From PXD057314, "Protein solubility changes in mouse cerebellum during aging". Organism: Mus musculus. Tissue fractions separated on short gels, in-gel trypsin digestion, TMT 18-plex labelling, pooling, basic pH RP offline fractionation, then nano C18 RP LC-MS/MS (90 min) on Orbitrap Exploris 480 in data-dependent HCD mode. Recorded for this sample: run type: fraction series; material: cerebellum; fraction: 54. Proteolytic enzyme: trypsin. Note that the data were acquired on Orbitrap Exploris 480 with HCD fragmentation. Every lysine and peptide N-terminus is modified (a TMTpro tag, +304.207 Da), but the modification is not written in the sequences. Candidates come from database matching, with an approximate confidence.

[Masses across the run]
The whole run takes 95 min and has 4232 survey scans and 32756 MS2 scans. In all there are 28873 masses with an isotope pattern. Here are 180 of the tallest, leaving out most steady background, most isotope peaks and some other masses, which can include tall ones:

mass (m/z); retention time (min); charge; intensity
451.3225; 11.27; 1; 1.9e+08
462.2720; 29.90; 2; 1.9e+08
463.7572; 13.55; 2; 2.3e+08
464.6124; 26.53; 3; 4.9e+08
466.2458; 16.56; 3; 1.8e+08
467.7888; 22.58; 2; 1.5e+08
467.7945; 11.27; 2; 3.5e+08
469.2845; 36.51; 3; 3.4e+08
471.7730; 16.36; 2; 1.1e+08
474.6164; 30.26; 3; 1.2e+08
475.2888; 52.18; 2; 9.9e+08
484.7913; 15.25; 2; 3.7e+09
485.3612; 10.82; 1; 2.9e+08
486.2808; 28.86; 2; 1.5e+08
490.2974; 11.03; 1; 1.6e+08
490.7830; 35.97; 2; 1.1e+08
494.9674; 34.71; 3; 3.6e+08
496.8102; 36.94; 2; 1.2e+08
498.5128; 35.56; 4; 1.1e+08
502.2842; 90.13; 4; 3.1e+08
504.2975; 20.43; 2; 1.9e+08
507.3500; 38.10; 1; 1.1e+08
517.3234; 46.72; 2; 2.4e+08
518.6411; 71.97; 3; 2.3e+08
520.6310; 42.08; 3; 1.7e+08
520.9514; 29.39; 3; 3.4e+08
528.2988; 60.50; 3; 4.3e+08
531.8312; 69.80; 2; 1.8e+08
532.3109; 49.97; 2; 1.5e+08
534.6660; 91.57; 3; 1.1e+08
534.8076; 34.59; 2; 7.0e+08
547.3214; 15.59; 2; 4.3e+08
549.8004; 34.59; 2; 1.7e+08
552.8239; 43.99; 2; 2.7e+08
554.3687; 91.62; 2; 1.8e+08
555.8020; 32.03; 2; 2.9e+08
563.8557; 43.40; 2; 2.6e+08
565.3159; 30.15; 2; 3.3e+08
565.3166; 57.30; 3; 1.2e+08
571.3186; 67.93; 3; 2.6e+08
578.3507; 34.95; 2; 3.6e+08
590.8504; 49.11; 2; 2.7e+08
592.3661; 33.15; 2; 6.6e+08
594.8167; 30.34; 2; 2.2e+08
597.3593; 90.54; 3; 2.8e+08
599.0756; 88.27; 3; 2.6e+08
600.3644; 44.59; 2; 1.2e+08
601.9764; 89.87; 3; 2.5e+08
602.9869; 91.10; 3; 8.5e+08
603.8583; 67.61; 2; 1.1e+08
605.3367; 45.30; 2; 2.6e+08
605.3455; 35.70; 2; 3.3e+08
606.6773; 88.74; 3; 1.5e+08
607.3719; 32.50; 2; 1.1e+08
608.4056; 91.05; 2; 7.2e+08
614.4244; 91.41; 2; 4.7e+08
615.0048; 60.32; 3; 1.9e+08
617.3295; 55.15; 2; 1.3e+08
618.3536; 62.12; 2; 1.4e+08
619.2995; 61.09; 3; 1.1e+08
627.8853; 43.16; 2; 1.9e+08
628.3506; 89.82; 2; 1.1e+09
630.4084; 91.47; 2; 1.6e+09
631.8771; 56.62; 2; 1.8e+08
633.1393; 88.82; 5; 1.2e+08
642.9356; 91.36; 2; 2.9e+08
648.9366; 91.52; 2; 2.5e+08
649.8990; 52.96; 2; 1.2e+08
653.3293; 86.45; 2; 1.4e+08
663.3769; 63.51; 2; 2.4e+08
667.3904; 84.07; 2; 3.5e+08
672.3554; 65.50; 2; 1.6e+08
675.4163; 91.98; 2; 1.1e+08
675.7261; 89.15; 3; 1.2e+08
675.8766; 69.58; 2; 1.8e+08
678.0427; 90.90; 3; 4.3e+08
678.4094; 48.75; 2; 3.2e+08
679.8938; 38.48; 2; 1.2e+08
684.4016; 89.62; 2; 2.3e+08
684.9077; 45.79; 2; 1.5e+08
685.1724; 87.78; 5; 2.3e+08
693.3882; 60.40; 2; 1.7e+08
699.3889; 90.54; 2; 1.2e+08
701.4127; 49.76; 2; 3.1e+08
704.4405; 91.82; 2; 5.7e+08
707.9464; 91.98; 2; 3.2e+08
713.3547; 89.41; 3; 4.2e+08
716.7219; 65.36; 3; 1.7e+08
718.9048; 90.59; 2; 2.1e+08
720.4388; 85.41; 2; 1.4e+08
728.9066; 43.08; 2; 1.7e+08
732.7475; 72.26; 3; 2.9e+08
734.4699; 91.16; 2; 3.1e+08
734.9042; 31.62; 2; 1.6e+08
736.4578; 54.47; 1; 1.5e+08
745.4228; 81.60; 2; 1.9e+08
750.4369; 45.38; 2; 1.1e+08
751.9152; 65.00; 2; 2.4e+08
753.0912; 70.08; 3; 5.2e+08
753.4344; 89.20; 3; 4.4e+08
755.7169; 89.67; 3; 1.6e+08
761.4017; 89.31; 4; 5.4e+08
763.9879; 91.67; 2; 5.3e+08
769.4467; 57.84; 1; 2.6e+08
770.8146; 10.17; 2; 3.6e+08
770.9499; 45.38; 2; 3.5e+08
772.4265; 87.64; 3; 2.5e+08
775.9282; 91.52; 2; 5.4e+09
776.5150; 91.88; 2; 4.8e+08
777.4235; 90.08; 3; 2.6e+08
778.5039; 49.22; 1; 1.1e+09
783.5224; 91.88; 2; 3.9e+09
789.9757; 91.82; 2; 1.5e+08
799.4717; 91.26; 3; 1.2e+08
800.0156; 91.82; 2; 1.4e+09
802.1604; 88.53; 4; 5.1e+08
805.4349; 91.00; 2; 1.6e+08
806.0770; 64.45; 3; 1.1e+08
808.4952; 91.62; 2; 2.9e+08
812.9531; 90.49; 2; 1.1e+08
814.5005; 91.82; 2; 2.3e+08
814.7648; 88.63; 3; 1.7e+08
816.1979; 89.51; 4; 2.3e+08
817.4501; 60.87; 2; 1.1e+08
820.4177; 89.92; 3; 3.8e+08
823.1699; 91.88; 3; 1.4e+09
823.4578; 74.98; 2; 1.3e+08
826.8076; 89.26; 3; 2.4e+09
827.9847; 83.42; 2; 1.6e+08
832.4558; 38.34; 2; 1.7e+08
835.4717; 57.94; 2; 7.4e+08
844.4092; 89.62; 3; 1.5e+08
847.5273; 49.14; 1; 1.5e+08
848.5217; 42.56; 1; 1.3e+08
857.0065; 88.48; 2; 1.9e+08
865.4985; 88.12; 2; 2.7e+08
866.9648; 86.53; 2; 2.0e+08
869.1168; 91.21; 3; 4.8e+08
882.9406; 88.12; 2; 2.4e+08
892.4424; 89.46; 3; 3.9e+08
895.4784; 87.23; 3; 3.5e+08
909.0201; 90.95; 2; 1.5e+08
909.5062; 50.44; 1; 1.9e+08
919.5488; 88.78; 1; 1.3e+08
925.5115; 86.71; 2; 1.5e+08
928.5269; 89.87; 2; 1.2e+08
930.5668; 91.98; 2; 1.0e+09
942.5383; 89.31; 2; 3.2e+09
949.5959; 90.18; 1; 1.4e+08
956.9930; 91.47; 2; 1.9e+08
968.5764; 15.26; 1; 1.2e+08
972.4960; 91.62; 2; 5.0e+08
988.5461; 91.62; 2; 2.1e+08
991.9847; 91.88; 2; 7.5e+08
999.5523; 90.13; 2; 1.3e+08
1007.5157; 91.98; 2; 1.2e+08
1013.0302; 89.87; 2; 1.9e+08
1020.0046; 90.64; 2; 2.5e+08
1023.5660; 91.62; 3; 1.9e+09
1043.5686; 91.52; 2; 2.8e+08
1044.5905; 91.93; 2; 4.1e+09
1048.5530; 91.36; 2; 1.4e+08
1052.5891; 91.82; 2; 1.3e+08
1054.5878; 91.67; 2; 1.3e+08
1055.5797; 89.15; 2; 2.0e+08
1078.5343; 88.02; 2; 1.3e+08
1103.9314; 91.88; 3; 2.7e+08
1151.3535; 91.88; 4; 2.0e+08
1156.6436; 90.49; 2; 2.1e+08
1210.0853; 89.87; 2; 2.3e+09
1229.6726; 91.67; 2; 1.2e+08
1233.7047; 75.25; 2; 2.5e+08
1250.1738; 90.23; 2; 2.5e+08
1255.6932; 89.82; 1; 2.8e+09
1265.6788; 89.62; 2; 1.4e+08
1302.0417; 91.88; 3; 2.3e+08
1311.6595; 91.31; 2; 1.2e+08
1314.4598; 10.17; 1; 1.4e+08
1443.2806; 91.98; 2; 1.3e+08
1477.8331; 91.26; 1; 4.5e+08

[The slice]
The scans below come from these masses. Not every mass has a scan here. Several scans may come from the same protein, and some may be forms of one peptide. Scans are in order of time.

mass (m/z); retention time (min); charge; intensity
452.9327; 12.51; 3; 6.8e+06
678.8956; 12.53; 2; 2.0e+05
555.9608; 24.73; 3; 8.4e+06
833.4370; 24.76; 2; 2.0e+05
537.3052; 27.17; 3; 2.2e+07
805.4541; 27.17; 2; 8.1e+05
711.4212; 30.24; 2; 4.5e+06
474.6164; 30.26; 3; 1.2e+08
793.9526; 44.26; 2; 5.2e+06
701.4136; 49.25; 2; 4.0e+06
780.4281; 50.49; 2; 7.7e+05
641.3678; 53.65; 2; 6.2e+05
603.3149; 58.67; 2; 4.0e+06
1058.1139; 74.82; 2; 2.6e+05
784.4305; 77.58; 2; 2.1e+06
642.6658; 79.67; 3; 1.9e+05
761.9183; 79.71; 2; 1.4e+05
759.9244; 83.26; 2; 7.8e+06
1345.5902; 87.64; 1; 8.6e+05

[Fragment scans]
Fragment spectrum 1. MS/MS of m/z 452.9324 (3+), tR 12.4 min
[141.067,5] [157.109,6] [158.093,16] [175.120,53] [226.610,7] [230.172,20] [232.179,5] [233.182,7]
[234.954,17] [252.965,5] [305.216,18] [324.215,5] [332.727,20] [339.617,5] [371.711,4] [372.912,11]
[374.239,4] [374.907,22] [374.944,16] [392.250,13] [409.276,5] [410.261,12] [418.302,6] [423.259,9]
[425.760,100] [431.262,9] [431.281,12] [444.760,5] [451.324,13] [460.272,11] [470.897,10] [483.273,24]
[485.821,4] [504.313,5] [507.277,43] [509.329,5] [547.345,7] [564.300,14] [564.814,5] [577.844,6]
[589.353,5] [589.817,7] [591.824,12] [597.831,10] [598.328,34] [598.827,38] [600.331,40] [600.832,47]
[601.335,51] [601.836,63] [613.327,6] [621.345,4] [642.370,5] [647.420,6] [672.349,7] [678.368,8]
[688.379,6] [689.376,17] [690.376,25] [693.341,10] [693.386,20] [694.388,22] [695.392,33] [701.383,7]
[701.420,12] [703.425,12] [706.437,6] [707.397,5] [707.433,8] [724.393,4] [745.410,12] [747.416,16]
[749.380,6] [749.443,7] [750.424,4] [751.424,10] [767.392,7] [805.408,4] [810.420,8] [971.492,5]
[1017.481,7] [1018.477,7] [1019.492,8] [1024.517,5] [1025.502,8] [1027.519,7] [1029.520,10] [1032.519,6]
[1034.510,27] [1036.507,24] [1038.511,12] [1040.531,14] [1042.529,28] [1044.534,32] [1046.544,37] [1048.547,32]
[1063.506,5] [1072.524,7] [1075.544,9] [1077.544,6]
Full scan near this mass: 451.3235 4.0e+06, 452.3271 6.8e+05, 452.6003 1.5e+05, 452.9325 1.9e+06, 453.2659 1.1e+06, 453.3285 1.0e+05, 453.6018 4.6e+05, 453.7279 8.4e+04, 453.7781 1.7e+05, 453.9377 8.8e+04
Best hit: SDGEGKR 0.90
From: Transcription elongation factor A protein-like 5 (Tceal5, Q8CCT4) (or a close relative)
Peak identities:
y1-H2O+: 157.109
y1-NH3+: 158.093
y1+: 175.120
whole tag: 305.216
y3-NH3++: 324.215
y3++: 332.727
b1+: 392.250
y5++: 425.760
y6++: 483.273
b2+: 507.277
b3+: 564.300
y3-NH3+: 647.420
b4+: 693.341

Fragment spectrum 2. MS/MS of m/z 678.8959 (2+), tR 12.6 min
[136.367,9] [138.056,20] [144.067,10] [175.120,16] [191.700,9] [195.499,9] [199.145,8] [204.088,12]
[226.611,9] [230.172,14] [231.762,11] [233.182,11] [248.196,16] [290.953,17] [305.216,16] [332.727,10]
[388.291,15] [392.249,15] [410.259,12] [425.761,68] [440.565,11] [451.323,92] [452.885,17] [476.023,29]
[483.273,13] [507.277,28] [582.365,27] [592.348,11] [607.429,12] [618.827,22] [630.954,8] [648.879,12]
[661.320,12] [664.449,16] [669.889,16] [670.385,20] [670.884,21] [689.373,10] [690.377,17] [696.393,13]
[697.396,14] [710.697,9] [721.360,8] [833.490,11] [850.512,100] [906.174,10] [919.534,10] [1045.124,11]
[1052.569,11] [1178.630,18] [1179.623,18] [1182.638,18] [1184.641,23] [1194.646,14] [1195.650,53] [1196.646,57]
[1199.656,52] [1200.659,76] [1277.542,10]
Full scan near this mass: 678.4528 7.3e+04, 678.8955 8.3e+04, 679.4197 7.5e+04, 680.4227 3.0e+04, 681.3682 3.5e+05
Same neutral mass as scan 1, in a different charge state and at about the same time. Shared peaks include that scan's b1+, b2+, y1+, y5++ and y6++.
Best hit: SDGEGKR 0.90
From: Transcription elongation factor A protein-like 5 (Tceal5, Q8CCT4) (or a close relative)
Peak identities:
y1+: 175.120
whole tag: 305.216
b1+: 392.249
y5++: 425.761
y6++: 483.273
b2+: 507.277
y2+: 607.429
y3+: 664.449
precursor-H2O++: 669.889
precursor-NH3++: 670.385
precursor-NH3++ isotope: 670.884
y5-NH3+: 833.490
y5+: 850.512

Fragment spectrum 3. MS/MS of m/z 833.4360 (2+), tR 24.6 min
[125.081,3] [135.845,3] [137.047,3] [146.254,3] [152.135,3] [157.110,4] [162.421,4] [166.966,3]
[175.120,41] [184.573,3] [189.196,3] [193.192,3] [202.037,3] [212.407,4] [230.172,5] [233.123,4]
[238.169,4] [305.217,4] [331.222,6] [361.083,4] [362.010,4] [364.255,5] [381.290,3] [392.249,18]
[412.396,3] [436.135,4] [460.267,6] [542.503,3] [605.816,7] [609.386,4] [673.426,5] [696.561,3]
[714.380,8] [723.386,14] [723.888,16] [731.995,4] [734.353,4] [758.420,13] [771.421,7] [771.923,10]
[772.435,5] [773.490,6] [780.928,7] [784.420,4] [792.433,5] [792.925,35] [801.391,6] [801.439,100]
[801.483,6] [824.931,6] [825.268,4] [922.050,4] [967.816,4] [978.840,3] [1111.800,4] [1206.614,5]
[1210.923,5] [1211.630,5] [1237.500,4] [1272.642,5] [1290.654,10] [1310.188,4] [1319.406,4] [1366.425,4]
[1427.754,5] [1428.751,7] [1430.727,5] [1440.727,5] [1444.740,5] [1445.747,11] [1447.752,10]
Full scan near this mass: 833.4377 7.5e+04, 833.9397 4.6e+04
Best hit: SPLAQM(+15.99)EEERR 0.99
From: Septin-7 (Septin7, O55131)
Peak identities:
y1-H2O+: 157.110
y1+: 175.120
whole tag: 305.217
y2+: 331.222
a1+: 364.255
b1+: 392.249
y3+: 460.267
b4+: 673.426
a5+: 773.490
y6-CH4SO+: 801.391
precursor-CH4SO++: 801.439
b5+: 801.483
precursor-NH3++: 824.931
b8+: 1206.614
b10-CH4SO+: 1427.754
b10-CH4SO+ isotope: 1428.751

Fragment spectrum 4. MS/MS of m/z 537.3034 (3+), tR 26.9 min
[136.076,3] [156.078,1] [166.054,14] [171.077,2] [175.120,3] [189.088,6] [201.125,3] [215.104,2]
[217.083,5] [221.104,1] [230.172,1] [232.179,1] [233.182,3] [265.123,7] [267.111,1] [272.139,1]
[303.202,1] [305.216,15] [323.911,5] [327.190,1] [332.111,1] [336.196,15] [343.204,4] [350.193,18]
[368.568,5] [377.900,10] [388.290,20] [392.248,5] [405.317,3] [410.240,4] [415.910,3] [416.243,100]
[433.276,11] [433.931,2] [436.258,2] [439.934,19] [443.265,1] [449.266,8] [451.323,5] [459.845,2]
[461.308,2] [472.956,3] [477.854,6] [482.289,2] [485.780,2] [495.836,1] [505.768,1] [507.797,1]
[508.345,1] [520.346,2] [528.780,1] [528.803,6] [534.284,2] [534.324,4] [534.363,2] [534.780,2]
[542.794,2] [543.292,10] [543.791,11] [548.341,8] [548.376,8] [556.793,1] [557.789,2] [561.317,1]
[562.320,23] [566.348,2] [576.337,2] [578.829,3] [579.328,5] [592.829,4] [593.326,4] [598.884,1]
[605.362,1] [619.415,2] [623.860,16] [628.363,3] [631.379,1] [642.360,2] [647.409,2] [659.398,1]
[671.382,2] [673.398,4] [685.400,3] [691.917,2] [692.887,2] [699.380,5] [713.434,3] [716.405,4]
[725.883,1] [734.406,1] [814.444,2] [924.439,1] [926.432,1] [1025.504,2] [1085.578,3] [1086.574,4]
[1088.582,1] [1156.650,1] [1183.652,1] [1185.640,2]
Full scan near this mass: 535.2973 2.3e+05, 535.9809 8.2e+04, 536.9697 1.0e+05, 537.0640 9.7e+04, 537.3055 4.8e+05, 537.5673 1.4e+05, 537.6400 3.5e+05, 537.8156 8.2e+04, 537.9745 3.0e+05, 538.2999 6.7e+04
Best hit: QEHKDVVM(+15.99) 0.99
From: Glial fibrillary acidic protein (Gfap, P03995)
Peak identities:
y1+: 166.054
y2-CH4SO+: 201.125
y2+: 265.123
whole tag: 305.216
b3++: 350.193
b1+: 433.276
a2+: 534.324
b2+: 562.320
b4++: 566.348
b5++: 623.860
int. KDV: 647.409
a3+: 671.382
b6++: 673.398
int. HKD: 685.400
b3+: 699.380
int. EHKD: 814.444

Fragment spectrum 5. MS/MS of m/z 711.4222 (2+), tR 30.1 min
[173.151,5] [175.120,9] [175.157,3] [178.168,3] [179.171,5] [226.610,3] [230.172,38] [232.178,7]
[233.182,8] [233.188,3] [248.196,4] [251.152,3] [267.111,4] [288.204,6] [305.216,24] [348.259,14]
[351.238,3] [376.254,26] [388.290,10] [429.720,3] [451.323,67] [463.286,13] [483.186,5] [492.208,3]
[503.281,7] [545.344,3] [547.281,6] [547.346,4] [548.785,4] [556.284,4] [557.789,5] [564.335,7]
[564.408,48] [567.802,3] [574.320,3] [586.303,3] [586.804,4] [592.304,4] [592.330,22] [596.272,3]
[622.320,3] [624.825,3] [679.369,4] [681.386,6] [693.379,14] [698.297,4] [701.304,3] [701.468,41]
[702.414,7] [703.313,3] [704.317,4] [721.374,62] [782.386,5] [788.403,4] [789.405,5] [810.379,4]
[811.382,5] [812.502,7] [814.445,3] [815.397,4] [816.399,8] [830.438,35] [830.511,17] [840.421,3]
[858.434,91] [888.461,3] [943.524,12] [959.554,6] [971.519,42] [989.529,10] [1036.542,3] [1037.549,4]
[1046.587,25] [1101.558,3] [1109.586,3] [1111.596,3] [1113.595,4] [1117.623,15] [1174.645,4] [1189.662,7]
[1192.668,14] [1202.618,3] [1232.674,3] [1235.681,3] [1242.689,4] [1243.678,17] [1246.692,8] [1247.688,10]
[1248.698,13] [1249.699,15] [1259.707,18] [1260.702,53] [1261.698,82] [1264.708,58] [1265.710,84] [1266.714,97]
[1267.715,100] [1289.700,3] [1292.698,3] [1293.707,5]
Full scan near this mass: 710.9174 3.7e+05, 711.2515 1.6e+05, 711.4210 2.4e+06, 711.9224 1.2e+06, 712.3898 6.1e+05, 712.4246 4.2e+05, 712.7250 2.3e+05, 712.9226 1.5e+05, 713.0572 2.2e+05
Best hit: ASEEHLK 0.99
From: Nucleoside diphosphate kinase (Nme1nme2, E9PZF0)
Peak identities:
whole tag: 305.216
a1+: 348.259
b1+: 376.254
b5++: 429.720
y1+: 451.323
b2+: 463.286
int. SEEH: 483.186
a3+: 564.335
y2+: 564.408
b3-H2O+: 574.320
b3+: 592.330
a4+: 693.379
y3+: 701.468
precursor-H2O++: 702.414
b4+: 721.374
y4-H2O+: 812.502
a5+: 830.438
y4+: 830.511
b5-H2O+: 840.421
b5+: 858.434
a6+: 943.524
y5+: 959.554
b6+: 971.519
y6+: 1046.587

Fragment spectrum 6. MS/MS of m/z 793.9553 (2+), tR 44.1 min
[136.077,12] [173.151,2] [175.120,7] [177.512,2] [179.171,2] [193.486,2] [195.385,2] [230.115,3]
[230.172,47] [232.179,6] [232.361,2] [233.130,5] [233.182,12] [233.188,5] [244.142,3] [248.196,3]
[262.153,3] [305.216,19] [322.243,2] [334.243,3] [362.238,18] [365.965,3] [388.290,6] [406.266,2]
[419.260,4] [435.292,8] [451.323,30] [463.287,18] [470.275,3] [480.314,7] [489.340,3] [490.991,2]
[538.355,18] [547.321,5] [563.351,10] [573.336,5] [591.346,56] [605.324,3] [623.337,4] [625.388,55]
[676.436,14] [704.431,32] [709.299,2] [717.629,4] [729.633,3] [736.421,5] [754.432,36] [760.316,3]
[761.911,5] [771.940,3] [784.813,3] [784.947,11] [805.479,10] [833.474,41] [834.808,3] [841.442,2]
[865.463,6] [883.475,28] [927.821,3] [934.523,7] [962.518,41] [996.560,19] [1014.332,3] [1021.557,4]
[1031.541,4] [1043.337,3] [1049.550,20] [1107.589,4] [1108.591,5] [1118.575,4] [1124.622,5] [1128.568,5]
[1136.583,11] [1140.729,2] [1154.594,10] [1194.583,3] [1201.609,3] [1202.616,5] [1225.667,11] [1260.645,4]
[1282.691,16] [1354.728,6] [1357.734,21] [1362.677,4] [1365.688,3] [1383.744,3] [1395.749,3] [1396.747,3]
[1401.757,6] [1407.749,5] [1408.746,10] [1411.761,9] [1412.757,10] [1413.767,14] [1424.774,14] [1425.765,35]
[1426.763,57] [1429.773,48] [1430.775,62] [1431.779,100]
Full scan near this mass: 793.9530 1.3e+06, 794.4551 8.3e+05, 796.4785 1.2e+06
Best hit: GTQLEESSK 0.99
From: Ras association (RalGDS/AF-6) and pleckstrin homology domains 1 (Raph1, F2Z3U3)
Peak identities:
int. TQ: 230.115
whole tag: 305.216
a1+: 334.243
b1+: 362.238
a2+: 435.292
y1+: 451.323
b2+: 463.287
y2+: 538.355
a3+: 563.351
b3-H2O+: 573.336
b3+: 591.346
y3+: 625.388
a4+: 676.436
b4+: 704.431
y4-H2O+: 736.421
y4+: 754.432
precursor-H2O++: 784.947
a5+: 805.479
b5+: 833.474
y5-H2O+: 865.463
y5+: 883.475
a6+: 934.523
b6+: 962.518
y6+: 996.560
a7+: 1021.557
b7-H2O+: 1031.541
b7+: 1049.550
y7-NH3+: 1107.589
a8+: 1108.591
b8-H2O+: 1118.575
y7+: 1124.622
b8+: 1136.583
y8+: 1225.667

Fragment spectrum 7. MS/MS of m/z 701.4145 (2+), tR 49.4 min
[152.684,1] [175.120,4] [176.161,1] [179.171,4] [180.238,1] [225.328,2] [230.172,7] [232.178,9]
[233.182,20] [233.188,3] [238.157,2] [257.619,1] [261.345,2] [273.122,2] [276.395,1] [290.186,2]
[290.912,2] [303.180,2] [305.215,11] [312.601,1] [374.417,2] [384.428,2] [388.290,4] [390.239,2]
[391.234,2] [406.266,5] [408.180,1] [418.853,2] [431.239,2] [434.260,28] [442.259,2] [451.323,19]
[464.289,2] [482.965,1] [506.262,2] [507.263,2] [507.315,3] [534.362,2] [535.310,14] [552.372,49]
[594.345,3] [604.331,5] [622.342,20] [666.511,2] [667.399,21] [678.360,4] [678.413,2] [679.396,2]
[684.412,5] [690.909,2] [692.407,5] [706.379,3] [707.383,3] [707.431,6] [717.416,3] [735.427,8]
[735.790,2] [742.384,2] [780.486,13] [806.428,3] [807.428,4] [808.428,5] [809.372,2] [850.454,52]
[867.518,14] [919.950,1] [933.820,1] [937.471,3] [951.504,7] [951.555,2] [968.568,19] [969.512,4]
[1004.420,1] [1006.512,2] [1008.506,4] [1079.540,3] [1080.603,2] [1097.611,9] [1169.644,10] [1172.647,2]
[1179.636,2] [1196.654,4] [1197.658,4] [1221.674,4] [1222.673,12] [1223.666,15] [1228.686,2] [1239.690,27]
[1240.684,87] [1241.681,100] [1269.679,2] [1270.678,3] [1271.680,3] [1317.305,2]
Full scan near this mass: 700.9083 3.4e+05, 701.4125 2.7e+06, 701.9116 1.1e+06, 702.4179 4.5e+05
Best hit: ETSLDTK 0.99
From: Glial fibrillary acidic protein (Gfap, P03995)
Peak identities:
whole tag: 305.215
a1+: 406.266
b1+: 434.260
y1+: 451.323
a2+: 507.315
y2-H2O+: 534.362
b2+: 535.310
y2+: 552.372
a3+: 594.345
b3-H2O+: 604.331
b3+: 622.342
y3+: 667.399
precursor-H2O++: 692.407
a4+: 707.431
b4-H2O+: 717.416
b4+: 735.427
y4+: 780.486
b5+: 850.454
y5+: 867.518
b6+: 951.504
y6+: 968.568

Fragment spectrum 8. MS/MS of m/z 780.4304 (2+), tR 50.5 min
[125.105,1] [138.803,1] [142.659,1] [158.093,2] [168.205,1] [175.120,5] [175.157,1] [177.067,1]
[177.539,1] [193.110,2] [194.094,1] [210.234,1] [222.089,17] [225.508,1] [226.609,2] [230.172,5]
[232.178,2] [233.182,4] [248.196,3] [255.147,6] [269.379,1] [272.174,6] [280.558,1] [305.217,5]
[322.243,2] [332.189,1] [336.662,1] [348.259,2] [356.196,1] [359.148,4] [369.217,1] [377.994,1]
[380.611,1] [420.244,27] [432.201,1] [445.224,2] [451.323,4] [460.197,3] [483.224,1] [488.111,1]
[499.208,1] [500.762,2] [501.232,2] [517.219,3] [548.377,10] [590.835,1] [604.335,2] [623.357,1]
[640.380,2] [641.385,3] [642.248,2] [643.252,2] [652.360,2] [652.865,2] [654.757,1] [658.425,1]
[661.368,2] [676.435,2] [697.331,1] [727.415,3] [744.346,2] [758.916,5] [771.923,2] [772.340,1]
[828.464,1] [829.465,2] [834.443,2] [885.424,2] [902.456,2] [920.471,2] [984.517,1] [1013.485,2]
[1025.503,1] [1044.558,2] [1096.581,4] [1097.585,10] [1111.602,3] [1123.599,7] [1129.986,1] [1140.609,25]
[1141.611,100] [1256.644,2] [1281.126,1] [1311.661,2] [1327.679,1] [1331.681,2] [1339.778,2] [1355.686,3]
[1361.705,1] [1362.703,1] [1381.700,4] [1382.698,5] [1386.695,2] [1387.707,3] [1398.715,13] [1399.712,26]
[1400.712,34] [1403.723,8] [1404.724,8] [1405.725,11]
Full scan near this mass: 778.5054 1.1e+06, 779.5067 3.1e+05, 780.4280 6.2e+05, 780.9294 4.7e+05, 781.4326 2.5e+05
Best hit: DPSQTSPLGTPR 0.99
From: Pleckstrin homology domain-containing family A member 6 (Plekha6, Q7TQG1)
Peak identities:
y1-NH3+: 158.093
y1+: 175.120
y2-NH3+: 255.147
y2+: 272.174
whole tag: 305.217
y3-NH3+: 356.196
b1+: 420.244
b3+: 604.335
y6-NH3+: 623.357
y6+: 640.380
y7+: 727.415
y8+: 828.464
b6-H2O+: 902.456
b6+: 920.471
y11+: 1140.609

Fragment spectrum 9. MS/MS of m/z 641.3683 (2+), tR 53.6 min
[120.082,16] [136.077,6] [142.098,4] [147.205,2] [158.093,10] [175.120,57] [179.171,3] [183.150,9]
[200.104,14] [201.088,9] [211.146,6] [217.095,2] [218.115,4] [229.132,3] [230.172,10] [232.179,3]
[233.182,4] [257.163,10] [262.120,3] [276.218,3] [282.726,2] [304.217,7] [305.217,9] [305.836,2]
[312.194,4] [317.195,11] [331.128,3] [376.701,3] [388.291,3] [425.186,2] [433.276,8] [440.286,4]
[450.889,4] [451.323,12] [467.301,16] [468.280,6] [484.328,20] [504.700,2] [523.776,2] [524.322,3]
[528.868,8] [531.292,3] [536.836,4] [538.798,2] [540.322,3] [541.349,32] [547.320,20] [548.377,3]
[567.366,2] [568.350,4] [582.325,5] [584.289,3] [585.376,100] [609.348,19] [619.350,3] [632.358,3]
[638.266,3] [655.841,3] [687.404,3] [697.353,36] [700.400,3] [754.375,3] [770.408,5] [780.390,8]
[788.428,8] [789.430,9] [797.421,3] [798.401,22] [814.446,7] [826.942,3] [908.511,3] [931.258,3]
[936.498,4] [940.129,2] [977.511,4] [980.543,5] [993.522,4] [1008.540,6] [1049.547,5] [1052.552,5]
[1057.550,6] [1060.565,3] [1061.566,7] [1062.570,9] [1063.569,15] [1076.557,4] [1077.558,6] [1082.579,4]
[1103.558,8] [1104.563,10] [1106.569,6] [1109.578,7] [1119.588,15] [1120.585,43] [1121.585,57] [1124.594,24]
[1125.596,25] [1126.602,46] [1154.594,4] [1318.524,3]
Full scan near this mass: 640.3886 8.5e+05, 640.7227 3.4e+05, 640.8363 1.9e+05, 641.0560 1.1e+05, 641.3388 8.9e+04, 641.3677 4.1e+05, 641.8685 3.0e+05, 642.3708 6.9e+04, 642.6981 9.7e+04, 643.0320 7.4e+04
Best hit: YNDTPIVR 0.90
From: Metabotropic glutamate receptor 7 (Grm7, Q68ED2) (or a close relative)
Peak identities:
imm(Y): 136.077
y1-NH3+: 158.093
y1+: 175.120
y2-NH3+: 257.163
whole tag: 305.217
int. TPI: 312.194
int. NDT: 331.128
a1+: 440.286
y4-NH3+: 467.301
b1+: 468.280
y4+: 484.328
y5-H2O+: 567.366
y5-NH3+: 568.350
b2+: 582.325
y5+: 585.376
precursor-H2O++: 632.358
b3+: 697.353
y6+: 700.400
a4+: 770.408
b4-H2O+: 780.390
y7-NH3+: 797.421
b4+: 798.401
y7+: 814.446
a6+: 980.543
b6+: 1008.540

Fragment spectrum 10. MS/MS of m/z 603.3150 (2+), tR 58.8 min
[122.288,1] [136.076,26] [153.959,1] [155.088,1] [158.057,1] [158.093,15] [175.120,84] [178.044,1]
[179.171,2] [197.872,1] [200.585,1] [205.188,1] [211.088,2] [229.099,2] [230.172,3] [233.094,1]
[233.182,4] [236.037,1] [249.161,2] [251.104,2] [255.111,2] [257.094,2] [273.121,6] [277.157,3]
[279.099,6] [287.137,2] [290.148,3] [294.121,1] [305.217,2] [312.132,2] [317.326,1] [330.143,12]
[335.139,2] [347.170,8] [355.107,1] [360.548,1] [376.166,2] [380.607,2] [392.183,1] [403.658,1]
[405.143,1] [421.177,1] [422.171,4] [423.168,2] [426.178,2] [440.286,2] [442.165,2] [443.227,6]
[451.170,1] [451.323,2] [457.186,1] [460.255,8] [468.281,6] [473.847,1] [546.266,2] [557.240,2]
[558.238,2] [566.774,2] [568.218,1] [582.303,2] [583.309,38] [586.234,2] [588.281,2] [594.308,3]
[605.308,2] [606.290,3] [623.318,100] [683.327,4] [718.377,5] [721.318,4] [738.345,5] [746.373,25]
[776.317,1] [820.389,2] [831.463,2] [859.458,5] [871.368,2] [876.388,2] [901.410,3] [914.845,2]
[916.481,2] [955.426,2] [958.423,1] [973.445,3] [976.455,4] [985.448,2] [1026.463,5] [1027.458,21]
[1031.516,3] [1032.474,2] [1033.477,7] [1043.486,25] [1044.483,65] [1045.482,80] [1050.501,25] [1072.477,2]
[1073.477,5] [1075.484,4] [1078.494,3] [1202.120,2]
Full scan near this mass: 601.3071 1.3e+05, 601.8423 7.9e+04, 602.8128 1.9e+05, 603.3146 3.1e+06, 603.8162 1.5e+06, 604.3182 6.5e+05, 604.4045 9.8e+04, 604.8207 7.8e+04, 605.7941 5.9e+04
Best hit: YDYLGDR 0.99
From: Pleckstrin homology domain-containing family A member 6 (Plekha6, Q7TQG1)
Peak identities:
imm(Y): 136.076
y1-NH3+: 158.093
y1+: 175.120
int. YL-CO: 249.161
int. DY-CO: 251.104
y2-NH3+: 273.121
int. YL: 277.157
int. DY: 279.099
y2+: 290.148
whole tag: 305.217
y3-NH3+: 330.143
y3+: 347.170
int. DYL: 392.183
a1+: 440.286
y4-NH3+: 443.227
y4+: 460.255
b1+: 468.281
b2+: 583.309
precursor-H2O++: 594.308
y5-H2O+: 605.308
y5-NH3+: 606.290
y5+: 623.318
a3+: 718.377
y6-NH3+: 721.318
y6+: 738.345
b3+: 746.373
a4+: 831.463
b4+: 859.458
b5+: 916.481
b6+: 1031.516

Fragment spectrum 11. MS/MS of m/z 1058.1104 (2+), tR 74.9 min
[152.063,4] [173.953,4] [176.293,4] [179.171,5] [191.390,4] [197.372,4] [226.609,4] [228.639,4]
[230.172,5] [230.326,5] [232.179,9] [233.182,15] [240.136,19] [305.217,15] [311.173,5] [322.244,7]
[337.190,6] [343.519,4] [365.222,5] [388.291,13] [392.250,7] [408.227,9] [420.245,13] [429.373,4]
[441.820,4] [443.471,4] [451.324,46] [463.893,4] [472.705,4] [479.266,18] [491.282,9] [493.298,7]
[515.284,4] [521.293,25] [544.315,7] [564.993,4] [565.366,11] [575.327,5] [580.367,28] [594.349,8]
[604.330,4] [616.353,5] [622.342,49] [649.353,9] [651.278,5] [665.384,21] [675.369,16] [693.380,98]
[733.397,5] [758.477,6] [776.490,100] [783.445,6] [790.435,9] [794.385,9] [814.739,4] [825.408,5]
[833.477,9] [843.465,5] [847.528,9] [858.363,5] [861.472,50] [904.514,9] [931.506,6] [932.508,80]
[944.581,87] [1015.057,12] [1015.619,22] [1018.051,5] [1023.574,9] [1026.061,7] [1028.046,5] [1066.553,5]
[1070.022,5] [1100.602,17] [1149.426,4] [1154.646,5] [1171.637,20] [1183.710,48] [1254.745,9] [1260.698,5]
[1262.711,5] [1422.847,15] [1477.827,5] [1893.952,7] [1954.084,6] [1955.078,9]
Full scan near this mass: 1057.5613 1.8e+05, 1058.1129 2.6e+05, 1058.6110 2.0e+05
Best hit: SETAPAAPAAPAPVEK 0.99
From: Histone H1.3 (H1-3, P43277)
Peak identities:
int. APA: 240.136
whole tag: 305.217
int. APAA: 311.173
int. PAAP: 337.190
int. PAPV: 365.222
b1+: 392.250
int. PAAPA: 408.227
y1+: 451.324
int. PAAPAA: 479.266
a2+: 493.298
b2+: 521.293
y2+: 580.367
a3+: 594.349
b3-H2O+: 604.330
b3+: 622.342
a4+: 665.384
b4-H2O+: 675.369
b4+: 693.380
y4-H2O+: 758.477
y4+: 776.490
b5+: 790.435
a6+: 833.477
b6-H2O+: 843.465
y5+: 847.528
b6+: 861.472
a7+: 904.514
b7+: 932.508
y6+: 944.581
y7+: 1015.619
b9+: 1100.602
b10+: 1171.637
y9+: 1183.710
y10+: 1254.745
y12+: 1422.847

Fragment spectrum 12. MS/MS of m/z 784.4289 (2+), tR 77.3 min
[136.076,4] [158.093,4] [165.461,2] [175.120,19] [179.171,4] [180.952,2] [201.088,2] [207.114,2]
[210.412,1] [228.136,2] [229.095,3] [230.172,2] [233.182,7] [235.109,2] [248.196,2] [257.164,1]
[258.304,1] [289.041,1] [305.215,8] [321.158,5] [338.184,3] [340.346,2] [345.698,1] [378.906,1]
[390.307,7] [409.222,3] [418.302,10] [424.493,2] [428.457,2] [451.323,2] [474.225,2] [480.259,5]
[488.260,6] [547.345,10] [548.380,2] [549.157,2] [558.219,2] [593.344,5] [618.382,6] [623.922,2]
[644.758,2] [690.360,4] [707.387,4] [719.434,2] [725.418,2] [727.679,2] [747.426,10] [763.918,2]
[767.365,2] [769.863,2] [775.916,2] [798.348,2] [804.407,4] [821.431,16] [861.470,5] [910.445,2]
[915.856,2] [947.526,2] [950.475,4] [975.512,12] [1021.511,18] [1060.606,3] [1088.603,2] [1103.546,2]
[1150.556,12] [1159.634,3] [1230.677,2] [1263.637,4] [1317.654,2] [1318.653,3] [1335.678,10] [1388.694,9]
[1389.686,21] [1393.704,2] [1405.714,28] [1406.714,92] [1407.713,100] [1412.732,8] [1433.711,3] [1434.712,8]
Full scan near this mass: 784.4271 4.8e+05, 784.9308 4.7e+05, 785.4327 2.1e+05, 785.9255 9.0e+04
Best hit: LEAENNLAAYR 0.99
From: Glial fibrillary acidic protein (Gfap, P03995)
Peak identities:
imm(Y): 136.076
y1-NH3+: 158.093
y1+: 175.120
whole tag: 305.215
y2-NH3+: 321.158
y2+: 338.184
a1+: 390.307
y3+: 409.222
b1+: 418.302
y4+: 480.259
b2+: 547.345
y5+: 593.344
b3+: 618.382
y6-NH3+: 690.360
y6+: 707.387
a4+: 719.434
b4+: 747.426
precursor-NH3++: 775.916
y7-NH3+: 804.407
y7+: 821.431
b5+: 861.470
y8+: 950.475
b6+: 975.512
y9+: 1021.511
a7+: 1060.606
b7+: 1088.603
y10+: 1150.556
b8+: 1159.634
b9+: 1230.677

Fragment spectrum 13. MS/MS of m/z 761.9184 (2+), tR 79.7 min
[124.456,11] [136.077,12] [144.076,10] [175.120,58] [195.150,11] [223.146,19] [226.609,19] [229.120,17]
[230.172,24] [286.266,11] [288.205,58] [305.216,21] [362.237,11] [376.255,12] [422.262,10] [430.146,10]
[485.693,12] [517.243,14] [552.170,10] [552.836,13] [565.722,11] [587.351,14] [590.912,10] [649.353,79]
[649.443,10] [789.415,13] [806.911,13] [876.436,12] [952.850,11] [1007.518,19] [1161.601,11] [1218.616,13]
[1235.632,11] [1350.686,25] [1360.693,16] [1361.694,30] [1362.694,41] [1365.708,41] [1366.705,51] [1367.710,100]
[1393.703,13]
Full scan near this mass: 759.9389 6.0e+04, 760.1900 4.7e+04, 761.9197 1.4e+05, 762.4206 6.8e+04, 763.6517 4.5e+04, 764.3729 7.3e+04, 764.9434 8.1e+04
Best hit: GPQFGSEVELR 0.99
From: Angiotensin-converting enzyme (Ace, P09470)
Peak identities:
y1+: 175.120
y2+: 288.205
whole tag: 305.216
b1+: 362.237
int. PQFGS: 517.243
b3+: 587.351
y7+: 789.415
b7+: 1007.518
y10+: 1161.601
b9+: 1235.632

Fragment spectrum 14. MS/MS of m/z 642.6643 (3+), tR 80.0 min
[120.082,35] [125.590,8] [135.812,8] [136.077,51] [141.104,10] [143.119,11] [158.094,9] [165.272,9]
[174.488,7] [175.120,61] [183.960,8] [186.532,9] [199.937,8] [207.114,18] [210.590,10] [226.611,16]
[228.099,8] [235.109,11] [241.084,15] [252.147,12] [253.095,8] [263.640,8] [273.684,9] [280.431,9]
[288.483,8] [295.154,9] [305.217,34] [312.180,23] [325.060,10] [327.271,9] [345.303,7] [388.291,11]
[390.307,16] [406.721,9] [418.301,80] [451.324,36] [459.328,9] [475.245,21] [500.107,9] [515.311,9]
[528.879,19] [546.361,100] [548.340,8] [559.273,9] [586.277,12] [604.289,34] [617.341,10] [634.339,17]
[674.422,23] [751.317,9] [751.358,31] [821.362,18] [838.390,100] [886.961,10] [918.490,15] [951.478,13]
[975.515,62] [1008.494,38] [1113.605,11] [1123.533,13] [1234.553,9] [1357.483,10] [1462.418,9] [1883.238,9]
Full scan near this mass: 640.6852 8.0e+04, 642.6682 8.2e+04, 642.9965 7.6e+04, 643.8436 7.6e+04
Best hit: LQQEDGISFEYHR 0.99
From: Carboxypeptidase E (Cpe, Q00493)
Peak identities:
imm(F): 120.082
imm(Y): 136.077
y1-NH3+: 158.094
y1+: 175.120
int. SF-CO: 207.114
int. SF: 235.109
y2-NH3+: 295.154
whole tag: 305.217
y2+: 312.180
a1+: 390.307
b1+: 418.301
y3+: 475.245
b2+: 546.361
y4-H2O+: 586.277
y4+: 604.289
b3+: 674.422
y5+: 751.358
y6-NH3+: 821.362
y6+: 838.390
b5+: 918.490
y7+: 951.478
b6+: 975.515
y8+: 1008.494
y9+: 1123.533
y10-H2O+: 1234.553

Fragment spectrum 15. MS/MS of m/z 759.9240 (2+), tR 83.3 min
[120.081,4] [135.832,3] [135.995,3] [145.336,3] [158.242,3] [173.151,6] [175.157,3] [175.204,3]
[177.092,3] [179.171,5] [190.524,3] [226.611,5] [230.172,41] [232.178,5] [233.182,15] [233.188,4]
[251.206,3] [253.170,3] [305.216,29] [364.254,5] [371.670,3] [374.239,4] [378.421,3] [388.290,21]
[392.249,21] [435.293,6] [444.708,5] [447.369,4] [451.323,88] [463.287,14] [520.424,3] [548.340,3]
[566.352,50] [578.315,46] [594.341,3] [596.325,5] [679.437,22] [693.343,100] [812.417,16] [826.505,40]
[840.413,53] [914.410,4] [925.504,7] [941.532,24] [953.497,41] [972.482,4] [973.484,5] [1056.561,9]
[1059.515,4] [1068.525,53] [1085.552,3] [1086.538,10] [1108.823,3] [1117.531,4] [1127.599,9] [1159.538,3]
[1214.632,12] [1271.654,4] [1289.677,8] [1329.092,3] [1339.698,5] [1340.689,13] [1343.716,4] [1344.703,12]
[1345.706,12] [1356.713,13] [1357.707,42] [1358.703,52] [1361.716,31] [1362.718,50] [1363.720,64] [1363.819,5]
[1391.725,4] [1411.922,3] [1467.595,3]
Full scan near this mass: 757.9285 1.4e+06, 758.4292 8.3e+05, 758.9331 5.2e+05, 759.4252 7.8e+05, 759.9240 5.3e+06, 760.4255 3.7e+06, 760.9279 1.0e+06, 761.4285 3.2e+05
Best hit: SADDFIDK 0.99
From: Nck-associated protein 1 (Nckap1, P28660)
Peak identities:
imm(F): 120.081
whole tag: 305.216
a1+: 364.254
b1+: 392.249
a2+: 435.293
y1+: 451.323
b2+: 463.287
y2-H2O+: 548.340
y2+: 566.352
b3+: 578.315
y3+: 679.437
b4+: 693.343
a5+: 812.417
y4+: 826.505
b5+: 840.413
a6+: 925.504
y5+: 941.532
b6+: 953.497
y6+: 1056.561
b7+: 1068.525
y7+: 1127.599

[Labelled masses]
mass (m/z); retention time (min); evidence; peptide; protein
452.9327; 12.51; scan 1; SDGEGKR; Tceal5 (or a close relative)
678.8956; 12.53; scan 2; SDGEGKR; Tceal5 (or a close relative)
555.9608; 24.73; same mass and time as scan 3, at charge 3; SPLAQM(+15.99)EEERR; Septin7
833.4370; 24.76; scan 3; SPLAQM(+15.99)EEERR; Septin7
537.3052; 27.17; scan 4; QEHKDVVM(+15.99); Gfap
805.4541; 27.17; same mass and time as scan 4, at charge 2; QEHKDVVM(+15.99); Gfap
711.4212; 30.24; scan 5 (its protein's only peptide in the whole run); ASEEHLK; Nme1nme2 (rests on one peptide)
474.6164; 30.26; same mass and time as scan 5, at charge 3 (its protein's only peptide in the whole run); ASEEHLK; Nme1nme2 (rests on one peptide)
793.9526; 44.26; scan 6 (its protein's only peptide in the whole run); GTQLEESSK; Raph1 (rests on one peptide)
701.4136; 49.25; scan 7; ETSLDTK; Gfap
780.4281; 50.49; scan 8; DPSQTSPLGTPR; Plekha6
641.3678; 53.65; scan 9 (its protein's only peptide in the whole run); YNDTPIVR; Grm7 (or a close relative) (rests on one peptide)
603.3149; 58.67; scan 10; YDYLGDR; Plekha6
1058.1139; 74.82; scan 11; SETAPAAPAAPAPVEK; H1-3
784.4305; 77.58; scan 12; LEAENNLAAYR; Gfap
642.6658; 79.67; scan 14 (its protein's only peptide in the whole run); LQQEDGISFEYHR; Cpe (rests on one peptide)
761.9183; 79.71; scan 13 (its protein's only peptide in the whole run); GPQFGSEVELR; Ace (rests on one peptide)
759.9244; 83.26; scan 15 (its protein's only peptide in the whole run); SADDFIDK; Nckap1 (rests on one peptide)
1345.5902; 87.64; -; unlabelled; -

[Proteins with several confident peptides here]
- Scans 4, 7 and 12: 3 peptides of Glial fibrillary acidic protein (Gfap, P03995). These scans cover residues 160-170, 388-394 and 423-430 of its 430 residues.
- Scans 8 and 10: 2 peptides of Pleckstrin homology domain-containing family A member 6 (Plekha6, Q7TQG1). These scans cover residues 509-515 and 859-870 of its 1173 residues.